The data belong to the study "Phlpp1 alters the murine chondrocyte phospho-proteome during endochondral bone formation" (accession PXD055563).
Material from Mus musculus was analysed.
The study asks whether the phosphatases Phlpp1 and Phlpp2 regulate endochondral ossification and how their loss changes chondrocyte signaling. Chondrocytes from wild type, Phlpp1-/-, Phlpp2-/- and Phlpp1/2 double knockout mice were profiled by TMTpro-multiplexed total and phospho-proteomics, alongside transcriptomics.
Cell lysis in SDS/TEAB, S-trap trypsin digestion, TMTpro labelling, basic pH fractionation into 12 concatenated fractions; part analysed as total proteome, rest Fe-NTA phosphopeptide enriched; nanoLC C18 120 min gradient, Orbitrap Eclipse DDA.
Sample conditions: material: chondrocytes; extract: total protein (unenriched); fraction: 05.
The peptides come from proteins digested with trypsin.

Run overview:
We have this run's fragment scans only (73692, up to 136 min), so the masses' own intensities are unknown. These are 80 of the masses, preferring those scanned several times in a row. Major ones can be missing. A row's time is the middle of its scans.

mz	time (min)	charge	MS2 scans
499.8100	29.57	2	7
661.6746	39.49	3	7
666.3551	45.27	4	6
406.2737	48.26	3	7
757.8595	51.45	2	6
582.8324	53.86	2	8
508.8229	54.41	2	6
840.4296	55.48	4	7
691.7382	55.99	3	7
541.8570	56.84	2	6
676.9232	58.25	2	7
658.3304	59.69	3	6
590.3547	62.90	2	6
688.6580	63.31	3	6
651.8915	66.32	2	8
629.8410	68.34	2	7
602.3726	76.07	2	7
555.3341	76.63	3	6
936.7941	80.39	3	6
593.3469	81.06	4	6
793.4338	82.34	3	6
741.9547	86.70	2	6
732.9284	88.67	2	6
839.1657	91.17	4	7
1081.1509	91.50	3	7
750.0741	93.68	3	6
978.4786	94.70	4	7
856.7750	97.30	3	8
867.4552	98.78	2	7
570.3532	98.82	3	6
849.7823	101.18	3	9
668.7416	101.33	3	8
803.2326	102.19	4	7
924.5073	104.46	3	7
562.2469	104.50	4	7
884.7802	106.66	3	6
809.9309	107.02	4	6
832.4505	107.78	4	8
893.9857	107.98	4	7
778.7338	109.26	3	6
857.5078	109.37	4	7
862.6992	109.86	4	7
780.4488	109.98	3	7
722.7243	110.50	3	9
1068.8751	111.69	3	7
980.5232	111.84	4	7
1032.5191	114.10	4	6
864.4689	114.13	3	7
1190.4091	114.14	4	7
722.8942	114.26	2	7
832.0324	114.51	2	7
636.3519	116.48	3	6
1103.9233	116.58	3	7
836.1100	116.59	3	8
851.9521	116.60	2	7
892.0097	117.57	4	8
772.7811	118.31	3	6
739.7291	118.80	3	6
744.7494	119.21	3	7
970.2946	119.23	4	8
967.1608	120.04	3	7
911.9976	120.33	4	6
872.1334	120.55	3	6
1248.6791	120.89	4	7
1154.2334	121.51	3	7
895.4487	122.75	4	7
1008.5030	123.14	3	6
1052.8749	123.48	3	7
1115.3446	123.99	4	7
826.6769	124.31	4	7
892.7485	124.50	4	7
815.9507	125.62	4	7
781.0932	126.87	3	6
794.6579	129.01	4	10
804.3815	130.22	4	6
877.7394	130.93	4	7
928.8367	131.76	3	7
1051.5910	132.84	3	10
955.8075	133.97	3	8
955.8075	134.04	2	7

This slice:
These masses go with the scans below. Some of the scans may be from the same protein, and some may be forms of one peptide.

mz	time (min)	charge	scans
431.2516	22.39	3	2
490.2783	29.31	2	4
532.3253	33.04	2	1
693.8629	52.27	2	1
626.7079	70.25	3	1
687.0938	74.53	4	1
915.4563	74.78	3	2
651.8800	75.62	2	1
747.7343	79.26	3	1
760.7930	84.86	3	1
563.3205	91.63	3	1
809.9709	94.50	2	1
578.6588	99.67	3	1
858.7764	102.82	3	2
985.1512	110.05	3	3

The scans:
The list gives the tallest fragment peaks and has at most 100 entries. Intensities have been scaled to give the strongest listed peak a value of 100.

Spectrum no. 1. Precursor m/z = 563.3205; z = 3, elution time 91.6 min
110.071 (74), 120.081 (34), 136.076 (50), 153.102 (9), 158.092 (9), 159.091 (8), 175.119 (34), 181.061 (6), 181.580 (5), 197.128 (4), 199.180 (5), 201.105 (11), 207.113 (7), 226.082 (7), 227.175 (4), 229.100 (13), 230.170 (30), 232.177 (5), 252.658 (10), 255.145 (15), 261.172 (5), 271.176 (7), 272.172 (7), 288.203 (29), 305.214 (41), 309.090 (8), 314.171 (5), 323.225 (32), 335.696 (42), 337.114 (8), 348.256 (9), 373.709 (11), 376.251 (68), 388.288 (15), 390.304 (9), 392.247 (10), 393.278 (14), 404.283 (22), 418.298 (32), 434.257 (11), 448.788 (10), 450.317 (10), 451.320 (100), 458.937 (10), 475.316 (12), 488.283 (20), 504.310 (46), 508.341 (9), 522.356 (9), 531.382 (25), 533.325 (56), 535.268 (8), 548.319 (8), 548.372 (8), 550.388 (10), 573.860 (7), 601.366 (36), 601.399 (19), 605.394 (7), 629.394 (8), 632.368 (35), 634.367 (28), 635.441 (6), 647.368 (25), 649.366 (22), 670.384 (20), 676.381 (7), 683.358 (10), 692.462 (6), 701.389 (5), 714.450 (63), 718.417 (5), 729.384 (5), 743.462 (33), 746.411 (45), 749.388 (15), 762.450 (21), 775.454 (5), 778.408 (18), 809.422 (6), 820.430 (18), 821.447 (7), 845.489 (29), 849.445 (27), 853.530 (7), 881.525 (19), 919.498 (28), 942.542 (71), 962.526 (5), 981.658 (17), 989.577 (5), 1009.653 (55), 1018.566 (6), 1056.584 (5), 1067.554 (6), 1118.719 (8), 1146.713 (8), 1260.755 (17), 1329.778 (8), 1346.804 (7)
Annotation: y1 at 175.12; y2 at 288.20; y4 at 488.28; y5 at 601.37; y6 at 714.45; y7 at 845.49; y8 at 942.54; y9 at 1056.58; b1 at 376.25; b2 at 504.31; b3 at 632.37; b4 at 746.41; y1-NH3 at 158.09; y2-NH3 at 271.18; b4-NH3 at 729.38; a1 at 348.26; a4 at 718.42; int(LAE) at 314.17; intact tag at 305.21
Sequence: (+304.21)-AQQNPMLLAELR
Match confidence: 99%

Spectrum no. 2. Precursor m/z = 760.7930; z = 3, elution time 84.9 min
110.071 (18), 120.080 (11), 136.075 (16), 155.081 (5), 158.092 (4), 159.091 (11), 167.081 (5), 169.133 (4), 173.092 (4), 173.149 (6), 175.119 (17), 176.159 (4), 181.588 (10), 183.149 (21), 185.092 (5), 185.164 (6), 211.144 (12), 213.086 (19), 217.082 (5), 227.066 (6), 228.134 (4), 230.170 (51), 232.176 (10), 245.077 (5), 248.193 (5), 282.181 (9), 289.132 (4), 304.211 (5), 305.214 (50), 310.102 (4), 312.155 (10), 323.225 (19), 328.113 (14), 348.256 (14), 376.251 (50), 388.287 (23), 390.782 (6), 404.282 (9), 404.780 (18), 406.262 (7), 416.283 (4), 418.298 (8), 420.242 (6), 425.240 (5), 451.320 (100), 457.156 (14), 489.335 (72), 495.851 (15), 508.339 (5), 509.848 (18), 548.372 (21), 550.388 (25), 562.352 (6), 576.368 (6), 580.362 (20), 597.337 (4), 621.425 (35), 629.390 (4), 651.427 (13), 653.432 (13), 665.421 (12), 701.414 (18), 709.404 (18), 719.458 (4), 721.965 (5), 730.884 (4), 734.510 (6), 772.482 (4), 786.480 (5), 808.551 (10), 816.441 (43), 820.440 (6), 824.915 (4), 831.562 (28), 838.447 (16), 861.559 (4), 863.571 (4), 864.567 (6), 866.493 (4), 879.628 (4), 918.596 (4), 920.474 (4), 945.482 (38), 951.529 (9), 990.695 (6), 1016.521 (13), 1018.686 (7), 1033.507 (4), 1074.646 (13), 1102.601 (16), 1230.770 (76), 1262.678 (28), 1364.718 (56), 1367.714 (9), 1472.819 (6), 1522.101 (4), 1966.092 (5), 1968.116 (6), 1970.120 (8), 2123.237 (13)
Annotation: y1 at 451.32; y2 at 580.36; y3 at 709.40; y4 at 838.45; y5 at 951.53; y8 at 1262.68; y10 at 1472.82; b1 at 376.25; b2 at 808.55; b2(2+) at 404.78; b4 at 1018.69; b4(2+) at 509.85; b6 at 1230.77; b7(2+) at 665.42; b8(2+) at 721.97; b9(2+) at 786.48; y2-H2O at 562.35; y4-H2O at 820.44; a1 at 348.26; a4 at 990.70; int(PDV) at 312.16; int(LPDV) at 425.24; intact tag at 305.21
Sequence: (+304.21)-AK(+304.21)PLPDVLEEEK(+304.21)
Match confidence: 99%

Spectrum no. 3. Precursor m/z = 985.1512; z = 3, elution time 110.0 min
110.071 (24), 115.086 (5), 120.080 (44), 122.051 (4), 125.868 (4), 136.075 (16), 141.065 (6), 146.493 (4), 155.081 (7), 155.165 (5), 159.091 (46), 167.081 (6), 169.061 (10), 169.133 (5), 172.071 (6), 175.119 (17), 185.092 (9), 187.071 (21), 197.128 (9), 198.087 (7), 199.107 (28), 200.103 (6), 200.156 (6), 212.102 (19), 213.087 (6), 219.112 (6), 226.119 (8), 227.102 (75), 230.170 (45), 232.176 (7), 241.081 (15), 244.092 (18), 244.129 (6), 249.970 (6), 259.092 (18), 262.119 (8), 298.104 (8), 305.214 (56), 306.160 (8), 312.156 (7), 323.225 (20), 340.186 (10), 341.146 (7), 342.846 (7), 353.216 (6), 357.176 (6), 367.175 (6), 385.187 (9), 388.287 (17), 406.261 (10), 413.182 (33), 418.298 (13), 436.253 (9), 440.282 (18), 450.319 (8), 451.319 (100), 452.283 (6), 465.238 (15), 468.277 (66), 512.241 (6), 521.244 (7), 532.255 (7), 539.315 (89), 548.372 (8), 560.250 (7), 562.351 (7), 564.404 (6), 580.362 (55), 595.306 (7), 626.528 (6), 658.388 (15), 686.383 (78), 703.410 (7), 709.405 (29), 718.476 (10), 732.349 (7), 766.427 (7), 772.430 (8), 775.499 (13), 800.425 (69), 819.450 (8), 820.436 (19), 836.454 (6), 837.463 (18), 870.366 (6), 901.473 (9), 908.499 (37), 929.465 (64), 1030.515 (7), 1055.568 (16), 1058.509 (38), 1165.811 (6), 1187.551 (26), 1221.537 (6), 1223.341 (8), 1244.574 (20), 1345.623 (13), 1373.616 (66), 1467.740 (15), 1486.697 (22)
Annotation: y1 at 451.32; y2 at 580.36; y3 at 709.41; y4 at 837.46; y5 at 908.50; y6 at 1055.57; y9 at 1467.74; b1 at 468.28; b2 at 539.32; b3 at 686.38; b4 at 800.43; b5 at 929.47; b6 at 1058.51; b7 at 1187.55; b8 at 1244.57; b9 at 1373.62; b10 at 1486.70; y2-H2O at 562.35; y4-H2O at 819.45; y4-NH3 at 820.44; a1 at 440.28; a3 at 658.39; a4 at 772.43; a5 at 901.47; a6 at 1030.52; a9 at 1345.62; int(EG-H2O) at 169.06; int(EG) at 187.07; int(PE-CO) at 199.11; int(AQ) at 200.10; int(AF) at 219.11; int(PE) at 227.10; int(EE-H2O) at 241.08; int(NE) at 244.09; int(EE) at 259.09; int(FN) at 262.12; int(ELP) at 340.19; int(PEW) at 413.18; int(PEWF) at 560.25; immonium F at 120.08; immonium Y at 136.08; immonium W at 159.09; intact tag at 305.21
Sequence: (+304.21)-YAFNEEEGELPEWFAQEEK(+304.21)
Match confidence: 99%

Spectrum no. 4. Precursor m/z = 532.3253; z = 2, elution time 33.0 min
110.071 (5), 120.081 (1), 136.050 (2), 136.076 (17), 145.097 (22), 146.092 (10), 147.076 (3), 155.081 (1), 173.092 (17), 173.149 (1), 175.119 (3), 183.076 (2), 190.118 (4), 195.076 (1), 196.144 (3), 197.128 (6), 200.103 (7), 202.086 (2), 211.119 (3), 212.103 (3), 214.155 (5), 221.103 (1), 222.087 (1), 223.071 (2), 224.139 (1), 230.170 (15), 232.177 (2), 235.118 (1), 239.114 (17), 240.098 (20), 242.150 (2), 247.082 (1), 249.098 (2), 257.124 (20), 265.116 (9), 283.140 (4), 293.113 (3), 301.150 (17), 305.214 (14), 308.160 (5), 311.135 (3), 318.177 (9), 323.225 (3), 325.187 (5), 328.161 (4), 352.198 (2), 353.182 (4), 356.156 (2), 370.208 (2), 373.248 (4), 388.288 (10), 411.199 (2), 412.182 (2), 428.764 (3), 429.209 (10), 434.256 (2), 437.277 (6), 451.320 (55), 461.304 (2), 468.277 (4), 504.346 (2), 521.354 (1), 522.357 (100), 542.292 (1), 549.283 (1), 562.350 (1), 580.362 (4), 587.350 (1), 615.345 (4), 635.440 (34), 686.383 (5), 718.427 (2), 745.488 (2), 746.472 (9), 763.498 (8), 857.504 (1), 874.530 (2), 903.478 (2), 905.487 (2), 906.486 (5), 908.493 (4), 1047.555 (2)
Annotation: y1 at 451.32; y2 at 522.36; y3 at 635.44; y4 at 763.50; b2 at 173.09; b3 at 301.15; b4 at 429.21; b5 at 542.29; y2-H2O at 504.35; y4-H2O at 745.49; y4-NH3 at 746.47; y5-NH3 at 874.53; b2-H2O at 155.08; b3-H2O at 283.14; b4-H2O at 411.20; b4-NH3 at 412.18; a2 at 145.10; int(AQ) at 200.10; int(QI-CO) at 214.16; int(QI) at 242.15; int(QQ) at 257.12; int(AQQ) at 328.16; int(QQI) at 370.21; intact tag at 305.21
Sequence: TAQQIAK(+304.21)
Match confidence: 98%

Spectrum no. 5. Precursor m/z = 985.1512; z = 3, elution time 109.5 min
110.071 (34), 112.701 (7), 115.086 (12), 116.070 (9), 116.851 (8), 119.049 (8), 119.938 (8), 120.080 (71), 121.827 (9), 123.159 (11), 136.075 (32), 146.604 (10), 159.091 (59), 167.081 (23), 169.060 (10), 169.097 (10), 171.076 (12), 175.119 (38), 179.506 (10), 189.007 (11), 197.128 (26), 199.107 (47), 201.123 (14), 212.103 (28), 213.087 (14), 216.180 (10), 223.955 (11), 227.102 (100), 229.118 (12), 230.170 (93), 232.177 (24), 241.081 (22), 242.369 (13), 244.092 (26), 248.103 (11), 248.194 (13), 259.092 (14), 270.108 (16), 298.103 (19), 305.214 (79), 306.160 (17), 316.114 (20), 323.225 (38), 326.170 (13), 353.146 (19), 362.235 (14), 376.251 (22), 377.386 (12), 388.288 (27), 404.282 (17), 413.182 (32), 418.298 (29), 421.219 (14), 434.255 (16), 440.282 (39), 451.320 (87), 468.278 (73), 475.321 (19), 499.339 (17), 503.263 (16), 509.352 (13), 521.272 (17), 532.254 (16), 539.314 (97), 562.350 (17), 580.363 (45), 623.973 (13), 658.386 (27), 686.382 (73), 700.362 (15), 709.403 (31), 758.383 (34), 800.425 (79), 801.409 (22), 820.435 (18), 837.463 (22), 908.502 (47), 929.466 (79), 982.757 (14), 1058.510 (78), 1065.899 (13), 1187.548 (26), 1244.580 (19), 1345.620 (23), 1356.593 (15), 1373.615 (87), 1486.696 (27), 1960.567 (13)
Same precursor as scan 3. Shared peaks include that scan's b8, b9, b10, y1, y2, y3, y4 and y5.
Annotation: y1 at 451.32; y2 at 580.36; y3 at 709.40; y4 at 837.46; y5 at 908.50; b1 at 468.28; b2 at 539.31; b3 at 686.38; b4 at 800.43; b5 at 929.47; b6 at 1058.51; b7 at 1187.55; b8 at 1244.58; b9 at 1373.62; b10 at 1486.70; y2-H2O at 562.35; y4-NH3 at 820.44; b9-NH3 at 1356.59; a1 at 440.28; a3 at 658.39; a9 at 1345.62; int(PE-CO) at 199.11; int(PE) at 227.10; int(EE-H2O) at 241.08; int(NE) at 244.09; int(EE) at 259.09; int(EEG-H2O) at 298.10; int(EEG) at 316.11; int(PEW) at 413.18; immonium F at 120.08; immonium Y at 136.08; immonium W at 159.09; intact tag at 305.21
Sequence: (+304.21)-YAFNEEEGELPEWFAQEEK(+304.21)
Match confidence: 99%

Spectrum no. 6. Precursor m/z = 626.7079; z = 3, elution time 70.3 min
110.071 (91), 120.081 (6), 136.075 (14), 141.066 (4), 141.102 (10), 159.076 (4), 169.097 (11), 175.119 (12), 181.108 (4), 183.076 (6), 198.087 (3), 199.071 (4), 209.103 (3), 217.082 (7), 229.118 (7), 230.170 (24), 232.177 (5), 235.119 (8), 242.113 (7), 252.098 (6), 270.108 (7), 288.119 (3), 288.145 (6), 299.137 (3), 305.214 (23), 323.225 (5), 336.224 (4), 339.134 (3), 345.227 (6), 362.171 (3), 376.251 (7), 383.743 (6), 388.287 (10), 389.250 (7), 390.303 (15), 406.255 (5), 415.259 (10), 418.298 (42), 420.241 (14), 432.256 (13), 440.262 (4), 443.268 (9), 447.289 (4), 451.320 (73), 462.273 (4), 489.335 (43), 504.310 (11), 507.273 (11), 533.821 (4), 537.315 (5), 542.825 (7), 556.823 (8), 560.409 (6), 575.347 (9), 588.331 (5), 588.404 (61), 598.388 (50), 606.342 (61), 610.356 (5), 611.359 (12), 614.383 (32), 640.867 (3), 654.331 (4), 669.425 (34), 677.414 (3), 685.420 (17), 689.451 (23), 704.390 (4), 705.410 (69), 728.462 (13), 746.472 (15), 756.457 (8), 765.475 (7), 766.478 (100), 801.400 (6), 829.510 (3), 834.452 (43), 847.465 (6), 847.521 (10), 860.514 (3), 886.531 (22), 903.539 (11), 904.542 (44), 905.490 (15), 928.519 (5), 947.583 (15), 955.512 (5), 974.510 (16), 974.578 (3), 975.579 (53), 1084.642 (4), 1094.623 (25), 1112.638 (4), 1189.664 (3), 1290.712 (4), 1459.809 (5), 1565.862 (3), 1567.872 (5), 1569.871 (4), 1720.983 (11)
Annotation: y1 at 451.32; y2 at 598.39; y3 at 669.43; y4 at 766.48; y4(2+) at 383.74; y5 at 903.54; y6 at 974.58; y9 at 1189.66; y10 at 1290.71; b1 at 418.30; b2 at 489.34; b3 at 588.40; b4 at 689.45; b5 at 746.47; b6 at 847.52; b7 at 904.54; b8 at 975.58; b9 at 1112.64; b9(2+) at 556.82; b11(2+) at 640.87; b5-H2O at 728.46; b6-H2O at 829.51; b7-H2O at 886.53; b9-H2O at 1094.62; a1 at 390.30; a3 at 560.41; a8 at 947.58; a9 at 1084.64; int(TG-H2O) at 141.07; int(PA-CO) at 141.10; int(TG) at 159.08; int(PA) at 169.10; int(AH-CO) at 181.11; int(AH) at 209.10; int(HP) at 235.12; immonium H at 110.07; immonium F at 120.08; intact tag at 305.21
Sequence: (+304.21)-IAVTGTGAHPAFK(+304.21)
Match confidence: 99%

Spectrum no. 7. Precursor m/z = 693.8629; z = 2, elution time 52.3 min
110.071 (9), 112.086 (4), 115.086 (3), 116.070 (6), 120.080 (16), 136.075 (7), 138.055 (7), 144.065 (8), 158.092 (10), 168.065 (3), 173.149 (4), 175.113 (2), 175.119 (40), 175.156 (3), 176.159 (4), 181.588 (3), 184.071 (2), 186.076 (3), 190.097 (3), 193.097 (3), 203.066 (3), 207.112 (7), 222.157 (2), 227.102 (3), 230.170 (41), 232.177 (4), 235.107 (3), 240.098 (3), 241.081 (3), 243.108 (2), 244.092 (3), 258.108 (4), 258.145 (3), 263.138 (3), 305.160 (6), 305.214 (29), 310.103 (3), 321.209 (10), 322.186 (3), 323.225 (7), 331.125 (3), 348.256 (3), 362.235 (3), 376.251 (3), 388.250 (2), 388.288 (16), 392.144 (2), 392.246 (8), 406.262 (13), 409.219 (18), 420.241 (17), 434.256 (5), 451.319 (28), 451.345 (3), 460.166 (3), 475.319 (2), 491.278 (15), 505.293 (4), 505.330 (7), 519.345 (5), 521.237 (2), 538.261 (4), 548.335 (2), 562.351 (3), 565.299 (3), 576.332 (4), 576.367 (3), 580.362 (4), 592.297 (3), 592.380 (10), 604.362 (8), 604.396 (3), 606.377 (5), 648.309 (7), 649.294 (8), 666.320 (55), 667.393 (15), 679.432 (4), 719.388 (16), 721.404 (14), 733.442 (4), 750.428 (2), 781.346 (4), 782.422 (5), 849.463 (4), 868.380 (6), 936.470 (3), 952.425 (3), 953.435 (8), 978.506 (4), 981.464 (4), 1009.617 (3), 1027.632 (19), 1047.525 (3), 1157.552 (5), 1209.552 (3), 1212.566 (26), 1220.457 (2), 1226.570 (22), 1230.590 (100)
Annotation: y1 at 175.12; y2 at 322.19; y3 at 409.22; y4 at 538.26; y5 at 666.32; y6 at 781.35; y7 at 868.38; y8 at 981.46; b1 at 406.26; b2 at 519.35; b3 at 606.38; b4 at 721.40; b5 at 849.46; b6 at 978.51; y1-NH3 at 158.09; y2-NH3 at 305.16; y4-NH3 at 521.24; y5-H2O at 648.31; y5-NH3 at 649.29; b7-H2O at 1047.53; int(SDQ) at 331.13; int(SDQE) at 460.17; immonium R-NH3 at 112.09; immonium F at 120.08; intact tag at 305.21
Sequence: (+304.21)-TISDQESFR
Match confidence: 99%
Probably mixed in: (+304.21)-DALDSEK(+304.21) (2+), giving y1 at 451.32; b2 at 491.28; y2 at 580.36; b3 at 604.36; y3 at 667.39; b4 at 719.39; y4 at 782.42

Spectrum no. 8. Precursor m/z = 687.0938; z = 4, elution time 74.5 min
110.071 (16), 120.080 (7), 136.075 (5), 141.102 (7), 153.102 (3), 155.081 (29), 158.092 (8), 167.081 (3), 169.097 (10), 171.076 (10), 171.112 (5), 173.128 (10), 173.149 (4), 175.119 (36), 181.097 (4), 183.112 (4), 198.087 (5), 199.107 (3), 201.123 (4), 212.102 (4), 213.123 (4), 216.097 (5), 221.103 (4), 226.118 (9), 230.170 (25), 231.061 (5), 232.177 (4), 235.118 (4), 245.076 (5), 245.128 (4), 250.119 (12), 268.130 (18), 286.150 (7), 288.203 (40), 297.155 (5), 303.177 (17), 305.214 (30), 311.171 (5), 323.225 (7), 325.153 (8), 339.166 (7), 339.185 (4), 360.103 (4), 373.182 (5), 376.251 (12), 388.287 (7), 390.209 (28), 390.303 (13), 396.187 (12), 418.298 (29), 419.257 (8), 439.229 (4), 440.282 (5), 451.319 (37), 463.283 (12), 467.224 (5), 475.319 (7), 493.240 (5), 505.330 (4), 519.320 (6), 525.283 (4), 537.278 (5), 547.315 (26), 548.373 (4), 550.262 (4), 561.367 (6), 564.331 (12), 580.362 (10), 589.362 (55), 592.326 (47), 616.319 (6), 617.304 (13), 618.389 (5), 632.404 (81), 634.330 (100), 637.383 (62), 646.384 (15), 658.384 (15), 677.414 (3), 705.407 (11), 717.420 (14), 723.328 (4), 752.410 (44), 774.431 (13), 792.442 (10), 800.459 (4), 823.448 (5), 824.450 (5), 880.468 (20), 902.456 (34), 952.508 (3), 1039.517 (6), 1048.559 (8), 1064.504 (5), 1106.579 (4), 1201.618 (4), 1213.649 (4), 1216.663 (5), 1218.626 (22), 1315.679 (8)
Annotation: y1 at 175.12; y2 at 288.20; y8 at 902.46; y9 at 1039.52; b1 at 376.25; b2 at 463.28; b3 at 592.33; b4 at 705.41; b5 at 792.44; y1-NH3 at 158.09; b5-H2O at 774.43; a3 at 564.33; a4 at 677.41; immonium H at 110.07; intact tag at 305.21
Sequence: (+304.21)-ASEISIDDEELAQHPATTEDIR picked at isotope +1
Match confidence: 90%

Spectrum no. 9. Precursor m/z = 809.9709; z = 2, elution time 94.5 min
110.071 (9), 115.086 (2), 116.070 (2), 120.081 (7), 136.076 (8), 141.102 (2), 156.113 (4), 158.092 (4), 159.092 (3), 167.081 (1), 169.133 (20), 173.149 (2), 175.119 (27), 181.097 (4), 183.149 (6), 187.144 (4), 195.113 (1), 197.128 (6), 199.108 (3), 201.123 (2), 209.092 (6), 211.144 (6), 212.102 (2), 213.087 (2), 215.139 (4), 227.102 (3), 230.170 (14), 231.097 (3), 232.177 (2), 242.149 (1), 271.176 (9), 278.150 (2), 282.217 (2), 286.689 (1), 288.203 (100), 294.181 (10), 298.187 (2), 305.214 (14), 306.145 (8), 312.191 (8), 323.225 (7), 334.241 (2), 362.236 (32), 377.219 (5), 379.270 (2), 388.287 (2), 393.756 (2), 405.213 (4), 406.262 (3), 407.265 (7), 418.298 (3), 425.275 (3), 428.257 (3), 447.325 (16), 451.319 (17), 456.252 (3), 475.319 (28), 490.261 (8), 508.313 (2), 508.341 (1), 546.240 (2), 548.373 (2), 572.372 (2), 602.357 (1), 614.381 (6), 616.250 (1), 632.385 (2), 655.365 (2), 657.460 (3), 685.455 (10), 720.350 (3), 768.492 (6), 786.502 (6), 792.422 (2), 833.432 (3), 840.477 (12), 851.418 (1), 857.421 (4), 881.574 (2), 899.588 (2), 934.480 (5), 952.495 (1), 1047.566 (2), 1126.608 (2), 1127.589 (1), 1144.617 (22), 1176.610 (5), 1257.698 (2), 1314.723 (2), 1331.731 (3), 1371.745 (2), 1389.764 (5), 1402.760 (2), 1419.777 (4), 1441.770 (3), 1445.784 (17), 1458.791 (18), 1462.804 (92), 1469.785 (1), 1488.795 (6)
Annotation: y1 at 175.12; y2 at 288.20; y4 at 490.26; y6 at 720.35; y7 at 833.43; y8 at 934.48; y9 at 1047.57; y10 at 1144.62; y11 at 1257.70; b1 at 362.24; b2 at 475.32; b3 at 572.37; b4 at 685.46; b5 at 786.50; b6 at 899.59; b10 at 1331.73; y1-NH3 at 158.09; y2-NH3 at 271.18; y10-H2O at 1126.61; y10-NH3 at 1127.59; b5-H2O at 768.49; b6-H2O at 881.57; a1 at 334.24; a2 at 447.33; a4 at 657.46; int(LP-CO) at 183.15; int(IT-CO) at 187.14; int(IT-H2O) at 197.13; int(LP) at 211.14; int(TE-H2O) at 213.09; int(IT) at 215.14; int(TE) at 231.10; int(PIT-H2O) at 294.18; int(PIT) at 312.19; int(LPIT) at 425.28; int(PITITE) at 655.37; intact tag at 305.21
Sequence: (+304.21)-GLPITITESDIR
Match confidence: 99%

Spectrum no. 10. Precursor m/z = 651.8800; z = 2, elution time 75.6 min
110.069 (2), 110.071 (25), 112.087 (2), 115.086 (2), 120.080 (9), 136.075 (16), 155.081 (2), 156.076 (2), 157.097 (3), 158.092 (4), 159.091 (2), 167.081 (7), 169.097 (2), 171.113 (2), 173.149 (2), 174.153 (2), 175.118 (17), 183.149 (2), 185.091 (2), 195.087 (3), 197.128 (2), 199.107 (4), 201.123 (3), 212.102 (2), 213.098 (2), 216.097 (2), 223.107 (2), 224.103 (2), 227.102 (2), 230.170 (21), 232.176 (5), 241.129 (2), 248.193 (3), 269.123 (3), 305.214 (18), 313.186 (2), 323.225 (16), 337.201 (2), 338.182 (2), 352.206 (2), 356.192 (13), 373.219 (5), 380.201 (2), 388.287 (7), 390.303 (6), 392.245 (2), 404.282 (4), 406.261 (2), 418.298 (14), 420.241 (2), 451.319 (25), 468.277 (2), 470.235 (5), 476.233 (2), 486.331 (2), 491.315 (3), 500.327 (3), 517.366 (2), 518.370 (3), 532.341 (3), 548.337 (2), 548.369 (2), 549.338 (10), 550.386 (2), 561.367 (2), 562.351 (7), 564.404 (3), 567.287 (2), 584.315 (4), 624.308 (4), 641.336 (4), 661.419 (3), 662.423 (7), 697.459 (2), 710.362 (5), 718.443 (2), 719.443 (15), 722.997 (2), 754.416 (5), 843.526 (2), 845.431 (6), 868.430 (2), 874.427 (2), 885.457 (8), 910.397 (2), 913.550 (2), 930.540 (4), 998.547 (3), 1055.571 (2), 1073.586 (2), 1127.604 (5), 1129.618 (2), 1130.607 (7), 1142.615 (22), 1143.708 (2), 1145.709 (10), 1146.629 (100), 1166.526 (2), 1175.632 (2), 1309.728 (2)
Annotation: y1 at 175.12; y3 at 373.22; y5 at 584.32; y6 at 641.34; y7 at 754.42; y8 at 885.46; b1 at 418.30; b2 at 549.34; b3 at 662.42; b4 at 719.44; b6 at 930.54; y1-NH3 at 158.09; y3-NH3 at 356.19; y4-NH3 at 470.24; y5-NH3 at 567.29; y6-NH3 at 624.31; y8-NH3 at 868.43; a1 at 390.30; int(GPN) at 269.12; immonium R-NH3 at 112.09; intact tag at 305.21
Sequence: (+304.21)-LMLGPNPTR
Match confidence: 99%

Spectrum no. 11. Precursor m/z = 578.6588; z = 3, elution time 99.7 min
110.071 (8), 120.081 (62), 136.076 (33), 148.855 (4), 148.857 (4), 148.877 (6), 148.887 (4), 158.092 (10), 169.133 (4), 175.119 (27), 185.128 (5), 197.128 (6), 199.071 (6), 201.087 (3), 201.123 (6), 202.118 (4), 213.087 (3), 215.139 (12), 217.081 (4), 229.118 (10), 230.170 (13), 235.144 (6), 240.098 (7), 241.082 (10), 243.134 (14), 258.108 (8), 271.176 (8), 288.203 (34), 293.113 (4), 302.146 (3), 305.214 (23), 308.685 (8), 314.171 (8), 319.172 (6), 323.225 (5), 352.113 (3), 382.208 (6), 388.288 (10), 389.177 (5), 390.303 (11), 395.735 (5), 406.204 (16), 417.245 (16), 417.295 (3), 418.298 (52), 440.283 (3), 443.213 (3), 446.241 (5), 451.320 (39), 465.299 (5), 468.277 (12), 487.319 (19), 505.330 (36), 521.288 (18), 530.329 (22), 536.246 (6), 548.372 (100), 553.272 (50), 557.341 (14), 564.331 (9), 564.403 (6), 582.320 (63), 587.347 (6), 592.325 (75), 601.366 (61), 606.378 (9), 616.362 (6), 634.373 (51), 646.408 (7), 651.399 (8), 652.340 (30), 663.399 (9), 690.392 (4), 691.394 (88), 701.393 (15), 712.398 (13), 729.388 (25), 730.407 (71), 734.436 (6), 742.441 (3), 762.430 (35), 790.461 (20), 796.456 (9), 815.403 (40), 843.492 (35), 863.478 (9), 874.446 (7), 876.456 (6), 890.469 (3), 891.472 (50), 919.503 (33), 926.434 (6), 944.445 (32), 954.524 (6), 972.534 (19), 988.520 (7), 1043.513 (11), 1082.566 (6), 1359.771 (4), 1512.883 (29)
Annotation: y1 at 175.12; y2 at 288.20; y3 at 417.25; y4 at 530.33; y5 at 601.37; y6 at 730.41; y7 at 843.49; y8 at 972.53; b1 at 418.30; b2 at 505.33; b3 at 634.37; b4 at 762.43; b5 at 891.47; y1-NH3 at 158.09; y2-NH3 at 271.18; y6-H2O at 712.40; y8-H2O at 954.52; b2-H2O at 487.32; b3-H2O at 616.36; b5-NH3 at 874.45; a1 at 390.30; a3 at 606.38; a4 at 734.44; a5 at 863.48; int(LEA) at 314.17; int(ELEA) at 443.21; intact tag at 305.21
Sequence: (+304.21)-LSEQELEALELR
Match confidence: 99%
Probably mixed in: (+304.21)-SEAVVEYVFSGSR (3+), giving y3 at 319.17; y4 at 406.20; b2 at 521.29; y5 at 553.27; b3 at 592.33; y6 at 652.34; b4 at 691.39; b5 at 790.46; y7 at 815.40; b6 at 919.50; y8 at 944.45; y9 at 1043.51; b7 at 1082.57

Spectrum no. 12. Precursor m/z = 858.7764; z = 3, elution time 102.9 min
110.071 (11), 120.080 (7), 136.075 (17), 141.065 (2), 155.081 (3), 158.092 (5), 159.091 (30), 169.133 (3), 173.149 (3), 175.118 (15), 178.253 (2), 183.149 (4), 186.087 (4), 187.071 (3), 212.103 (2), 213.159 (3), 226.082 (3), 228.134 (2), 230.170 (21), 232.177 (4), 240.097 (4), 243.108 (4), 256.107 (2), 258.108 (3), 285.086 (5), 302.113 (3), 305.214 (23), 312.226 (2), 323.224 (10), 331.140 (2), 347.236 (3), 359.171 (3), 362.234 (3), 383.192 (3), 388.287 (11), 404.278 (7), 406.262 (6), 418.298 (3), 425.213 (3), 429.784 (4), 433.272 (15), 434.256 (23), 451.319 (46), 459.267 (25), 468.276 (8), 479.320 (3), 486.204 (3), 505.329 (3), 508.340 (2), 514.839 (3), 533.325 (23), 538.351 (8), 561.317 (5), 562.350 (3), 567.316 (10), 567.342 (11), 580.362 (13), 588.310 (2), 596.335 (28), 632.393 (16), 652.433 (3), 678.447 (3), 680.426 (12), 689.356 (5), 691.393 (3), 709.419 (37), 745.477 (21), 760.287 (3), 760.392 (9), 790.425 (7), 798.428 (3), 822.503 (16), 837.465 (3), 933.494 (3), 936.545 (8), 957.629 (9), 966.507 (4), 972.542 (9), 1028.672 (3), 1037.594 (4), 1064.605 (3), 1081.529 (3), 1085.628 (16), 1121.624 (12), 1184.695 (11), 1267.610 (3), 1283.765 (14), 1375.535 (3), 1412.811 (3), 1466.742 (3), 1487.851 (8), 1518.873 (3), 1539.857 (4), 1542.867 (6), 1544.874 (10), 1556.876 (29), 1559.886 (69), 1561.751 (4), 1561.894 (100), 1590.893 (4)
Annotation: y1 at 451.32; y2 at 580.36; y4 at 837.47; y5 at 966.51; y6 at 1081.53; y7 at 1267.61; b1 at 433.27; b2 at 596.34; b3 at 709.42; b4 at 822.50; b5 at 936.55; b6 at 1064.61; b7 at 1121.62; y2-H2O at 562.35; y3-NH3 at 691.39; immonium Y at 136.08; immonium W at 159.09; intact tag at 305.21
Sequence: (+304.21)-QYLLNQGWWDEEQEK(+304.21)
Match confidence: 99%

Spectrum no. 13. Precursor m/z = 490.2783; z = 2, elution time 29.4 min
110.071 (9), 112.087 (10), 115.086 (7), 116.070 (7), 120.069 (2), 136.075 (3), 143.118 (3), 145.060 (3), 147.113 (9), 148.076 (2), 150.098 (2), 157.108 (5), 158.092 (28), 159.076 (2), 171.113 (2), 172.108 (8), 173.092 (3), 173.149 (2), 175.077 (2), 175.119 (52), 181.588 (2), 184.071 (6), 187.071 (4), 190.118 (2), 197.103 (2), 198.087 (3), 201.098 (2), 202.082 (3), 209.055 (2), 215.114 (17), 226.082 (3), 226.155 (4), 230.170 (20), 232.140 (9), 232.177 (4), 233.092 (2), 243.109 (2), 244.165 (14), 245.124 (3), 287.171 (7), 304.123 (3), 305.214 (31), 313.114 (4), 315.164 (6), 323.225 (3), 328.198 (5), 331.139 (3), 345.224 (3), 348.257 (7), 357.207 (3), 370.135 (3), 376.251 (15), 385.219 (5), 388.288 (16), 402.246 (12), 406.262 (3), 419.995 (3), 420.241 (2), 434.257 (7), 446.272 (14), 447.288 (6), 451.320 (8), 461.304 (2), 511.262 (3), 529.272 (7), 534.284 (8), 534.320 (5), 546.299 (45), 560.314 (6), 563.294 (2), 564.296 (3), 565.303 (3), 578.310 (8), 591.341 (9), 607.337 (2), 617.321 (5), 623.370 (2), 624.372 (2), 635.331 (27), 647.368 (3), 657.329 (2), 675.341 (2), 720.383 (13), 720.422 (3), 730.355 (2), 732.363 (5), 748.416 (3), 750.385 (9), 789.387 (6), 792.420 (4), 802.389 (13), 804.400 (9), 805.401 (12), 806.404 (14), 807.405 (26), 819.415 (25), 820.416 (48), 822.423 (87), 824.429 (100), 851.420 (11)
Annotation: y1 at 175.12; y2 at 232.14; y3 at 345.22; y4 at 402.25; y6 at 546.30; b1 at 434.26; b3 at 578.31; b4 at 635.33; b5 at 748.42; y1-H2O at 157.11; y1-NH3 at 158.09; y2-NH3 at 215.11; y3-NH3 at 328.20; y4-NH3 at 385.22; y6-NH3 at 529.27; b4-H2O at 617.32; a1 at 406.26; a4 at 607.34; a5 at 720.42; int(GSG-H2O) at 184.07; int(GSG) at 202.08; int(GSGL) at 315.16; immonium R-NH3 at 112.09; intact tag at 305.21
Sequence: (+304.21)-EGSGLGR
Match confidence: 90%

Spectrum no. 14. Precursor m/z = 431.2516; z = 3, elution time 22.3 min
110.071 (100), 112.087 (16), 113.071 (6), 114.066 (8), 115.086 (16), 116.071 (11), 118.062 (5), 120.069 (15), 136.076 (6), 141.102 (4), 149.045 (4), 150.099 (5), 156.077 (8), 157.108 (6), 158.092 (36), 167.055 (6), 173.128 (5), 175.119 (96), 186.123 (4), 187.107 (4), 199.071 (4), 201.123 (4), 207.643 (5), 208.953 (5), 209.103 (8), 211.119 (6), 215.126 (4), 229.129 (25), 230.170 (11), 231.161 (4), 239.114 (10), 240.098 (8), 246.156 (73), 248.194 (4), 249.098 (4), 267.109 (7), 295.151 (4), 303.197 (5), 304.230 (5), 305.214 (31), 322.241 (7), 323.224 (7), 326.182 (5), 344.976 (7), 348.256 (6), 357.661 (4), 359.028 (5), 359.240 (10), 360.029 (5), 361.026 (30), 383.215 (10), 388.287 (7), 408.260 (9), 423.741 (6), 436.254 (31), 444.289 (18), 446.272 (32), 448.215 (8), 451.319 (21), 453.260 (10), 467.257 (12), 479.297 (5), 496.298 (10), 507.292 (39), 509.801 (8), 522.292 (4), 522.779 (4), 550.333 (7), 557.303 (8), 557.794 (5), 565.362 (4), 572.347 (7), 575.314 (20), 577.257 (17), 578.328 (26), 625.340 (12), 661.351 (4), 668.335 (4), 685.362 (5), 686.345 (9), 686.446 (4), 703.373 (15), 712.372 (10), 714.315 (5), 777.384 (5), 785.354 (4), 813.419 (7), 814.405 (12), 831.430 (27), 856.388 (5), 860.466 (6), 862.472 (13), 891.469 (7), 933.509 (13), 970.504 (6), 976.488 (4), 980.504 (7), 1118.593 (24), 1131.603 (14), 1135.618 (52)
Annotation: y1 at 175.12; y2 at 246.16; y3 at 359.24; y4 at 446.27; y5 at 575.31; y6 at 703.37; y7 at 831.43; b1(2+) at 231.16; b4(2+) at 423.74; b5 at 933.51; b5(2+) at 467.26; y1-H2O at 157.11; y1-NH3 at 158.09; y2-NH3 at 229.13; y4-NH3(2+) at 215.13; y5-H2O at 557.30; y6-H2O at 685.36; y6-NH3 at 686.35; y7-H2O at 813.42; y7-NH3 at 814.41; b2-NH3 at 572.35; immonium R-NH3 at 112.09; intact tag at 305.21
Sequence: (+304.21)-RQQESLAR
Match confidence: 99%

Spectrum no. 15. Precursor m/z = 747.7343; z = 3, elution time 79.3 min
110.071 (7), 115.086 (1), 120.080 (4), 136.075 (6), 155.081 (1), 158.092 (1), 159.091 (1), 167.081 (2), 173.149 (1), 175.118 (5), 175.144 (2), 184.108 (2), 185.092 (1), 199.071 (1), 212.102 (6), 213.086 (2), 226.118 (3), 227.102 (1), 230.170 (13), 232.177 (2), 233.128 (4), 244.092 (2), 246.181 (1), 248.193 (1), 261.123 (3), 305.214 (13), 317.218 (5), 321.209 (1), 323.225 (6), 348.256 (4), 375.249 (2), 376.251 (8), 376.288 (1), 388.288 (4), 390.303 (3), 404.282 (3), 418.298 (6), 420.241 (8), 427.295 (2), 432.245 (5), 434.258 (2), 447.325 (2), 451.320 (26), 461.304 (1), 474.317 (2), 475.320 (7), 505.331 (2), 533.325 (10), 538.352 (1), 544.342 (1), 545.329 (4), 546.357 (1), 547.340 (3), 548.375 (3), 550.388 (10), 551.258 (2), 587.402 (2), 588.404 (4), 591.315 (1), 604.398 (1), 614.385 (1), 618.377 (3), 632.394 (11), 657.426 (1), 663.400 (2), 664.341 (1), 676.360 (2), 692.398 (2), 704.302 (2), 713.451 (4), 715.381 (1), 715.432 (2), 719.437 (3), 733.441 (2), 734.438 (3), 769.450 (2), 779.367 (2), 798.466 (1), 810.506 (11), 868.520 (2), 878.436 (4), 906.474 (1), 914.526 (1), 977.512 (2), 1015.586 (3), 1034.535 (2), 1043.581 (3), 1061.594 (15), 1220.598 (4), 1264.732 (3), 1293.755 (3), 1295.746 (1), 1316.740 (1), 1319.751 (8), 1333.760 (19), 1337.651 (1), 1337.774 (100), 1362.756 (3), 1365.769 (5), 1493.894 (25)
Annotation: y1 at 451.32; y2 at 550.39; y3 at 713.45; y4 at 810.51; b1 at 420.24; b2 at 533.33; b3 at 632.39; b4 at 733.44; b6 at 977.51; b7 at 1034.54; b9 at 1220.60; b3-H2O at 614.39; b4-H2O at 715.43; a2 at 505.33; a3 at 604.40; int(DGA) at 244.09; immonium Y at 136.08; intact tag at 305.21
Sequence: (+304.21)-DLVTEDGADPNPYVK(+304.21)
Match confidence: 99%

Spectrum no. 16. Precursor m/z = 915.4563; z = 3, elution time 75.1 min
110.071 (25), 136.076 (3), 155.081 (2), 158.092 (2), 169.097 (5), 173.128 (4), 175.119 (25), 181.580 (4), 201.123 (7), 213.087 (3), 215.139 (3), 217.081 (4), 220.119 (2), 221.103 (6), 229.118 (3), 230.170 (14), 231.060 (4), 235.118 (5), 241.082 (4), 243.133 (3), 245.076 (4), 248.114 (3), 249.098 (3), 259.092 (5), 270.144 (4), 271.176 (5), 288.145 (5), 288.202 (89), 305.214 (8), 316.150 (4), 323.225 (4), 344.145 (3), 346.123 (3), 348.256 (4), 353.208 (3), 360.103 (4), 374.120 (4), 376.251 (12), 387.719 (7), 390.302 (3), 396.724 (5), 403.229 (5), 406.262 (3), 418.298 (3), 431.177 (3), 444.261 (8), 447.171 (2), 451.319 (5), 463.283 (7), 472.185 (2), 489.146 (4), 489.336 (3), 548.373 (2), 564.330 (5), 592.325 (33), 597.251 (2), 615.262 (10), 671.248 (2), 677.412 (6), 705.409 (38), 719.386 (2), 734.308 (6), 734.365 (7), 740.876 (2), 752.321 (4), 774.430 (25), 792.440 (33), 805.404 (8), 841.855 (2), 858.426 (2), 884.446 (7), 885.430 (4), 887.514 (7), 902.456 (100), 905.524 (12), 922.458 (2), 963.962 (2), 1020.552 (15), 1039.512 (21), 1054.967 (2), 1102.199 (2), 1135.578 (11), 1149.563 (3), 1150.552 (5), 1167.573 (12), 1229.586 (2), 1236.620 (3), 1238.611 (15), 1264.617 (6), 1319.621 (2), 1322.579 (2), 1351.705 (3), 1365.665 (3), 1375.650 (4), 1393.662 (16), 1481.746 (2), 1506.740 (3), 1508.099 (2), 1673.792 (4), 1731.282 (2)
Annotation: y1 at 175.12; y2 at 288.20; y3 at 403.23; y6 at 734.37; y7 at 805.40; y8 at 902.46; y9 at 1039.51; y10 at 1167.57; y11 at 1238.61; y12 at 1351.71; y13(2+) at 740.88; b1 at 376.25; b2 at 463.28; b3 at 592.33; b4 at 705.41; b5 at 792.44; b6 at 905.52; b7 at 1020.55; b8 at 1135.58; b9 at 1264.62; b10 at 1393.66; b11 at 1506.74; y1-NH3 at 158.09; y2-NH3 at 271.18; y8-H2O at 884.45; y8-NH3 at 885.43; y10-H2O at 1149.56; y10-NH3 at 1150.55; b5-H2O at 774.43; b6-H2O at 887.51; b10-H2O at 1375.65; a1 at 348.26; a3 at 564.33; a4 at 677.41; a9 at 1236.62; a10 at 1365.67; int(PA) at 169.10; int(IS-CO) at 173.13; int(IS) at 201.12; int(EI-CO) at 215.14; int(SE) at 217.08; int(ID) at 229.12; int(DD) at 231.06; int(HP) at 235.12; int(EE-H2O) at 241.08; int(EI) at 243.13; int(DE) at 245.08; int(EE) at 259.09; int(PAT) at 270.14; int(SID) at 316.15; int(IDD) at 344.15; int(TED) at 346.12; int(DDE) at 360.10; int(DEE) at 374.12; int(SIDD) at 431.18; int(TTED) at 447.17; int(DDEE) at 489.15; int(PATTED) at 615.26; immonium H at 110.07; intact tag at 305.21
Sequence: (+304.21)-ASEISIDDEELAQHPATTEDIR
Match confidence: 99%

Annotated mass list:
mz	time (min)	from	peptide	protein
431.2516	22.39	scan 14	(+304.21)-RQQESLAR	Bckdha
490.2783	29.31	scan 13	(+304.21)-EGSGLGR	Rbm5 (or a close relative)
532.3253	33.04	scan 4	TAQQIAK(+304.21)	Rbm5 (or a close relative)
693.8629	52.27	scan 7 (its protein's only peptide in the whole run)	(+304.21)-TISDQESFR	Myo10 (rests on one peptide)
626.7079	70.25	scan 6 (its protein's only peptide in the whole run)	(+304.21)-IAVTGTGAHPAFK(+304.21)	Gpx7 (rests on one peptide)
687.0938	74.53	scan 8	(+304.21)-ASEISIDDEELAQHPATTEDIR picked at isotope +1	Ftsj3
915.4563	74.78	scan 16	(+304.21)-ASEISIDDEELAQHPATTEDIR	Ftsj3
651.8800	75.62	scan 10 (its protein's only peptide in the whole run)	(+304.21)-LMLGPNPTR	RIKEN cDNA 2410002F23 gene (Q3TE80) (rests on one peptide)
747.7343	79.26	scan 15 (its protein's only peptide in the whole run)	(+304.21)-DLVTEDGADPNPYVK(+304.21)	Pik3c2a (rests on one peptide)
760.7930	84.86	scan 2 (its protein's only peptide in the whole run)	(+304.21)-AK(+304.21)PLPDVLEEEK(+304.21)	Tmem192 (rests on one peptide)
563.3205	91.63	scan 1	(+304.21)-AQQNPMLLAELR	Dtnb
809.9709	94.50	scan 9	(+304.21)-GLPITITESDIR	Rbm5
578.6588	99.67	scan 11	(+304.21)-LSEQELEALELR	Rbm5
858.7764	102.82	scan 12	(+304.21)-QYLLNQGWWDEEQEK(+304.21)	Bckdha
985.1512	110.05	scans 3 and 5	(+304.21)-YAFNEEEGELPEWFAQEEK(+304.21)	Ftsj3

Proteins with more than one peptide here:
- Scans 3, 5, 8 and 16: 2 peptides of pre-rRNA 2'-O-ribose RNA methyltransferase FTSJ3 (Ftsj3, Q9DBE9). These scans cover residues 270-291 and 683-701 of its 838 residues.
- Scans 4, 9, 11 and 13: 4 peptides of RNA-binding protein 5 (Rbm5, Q91YE7). These scans cover residues 104-115, 536-542, 684-695 and 758-764 of its 815 residues. 2 of the peptides could also come from a close relative.
- Scans 12 and 14: 2 peptides of 2-oxoisovalerate dehydrogenase subunit alpha, mitochondrial (Bckdha, P50136). These scans cover residues 363-377 and 419-426 of its 442 residues.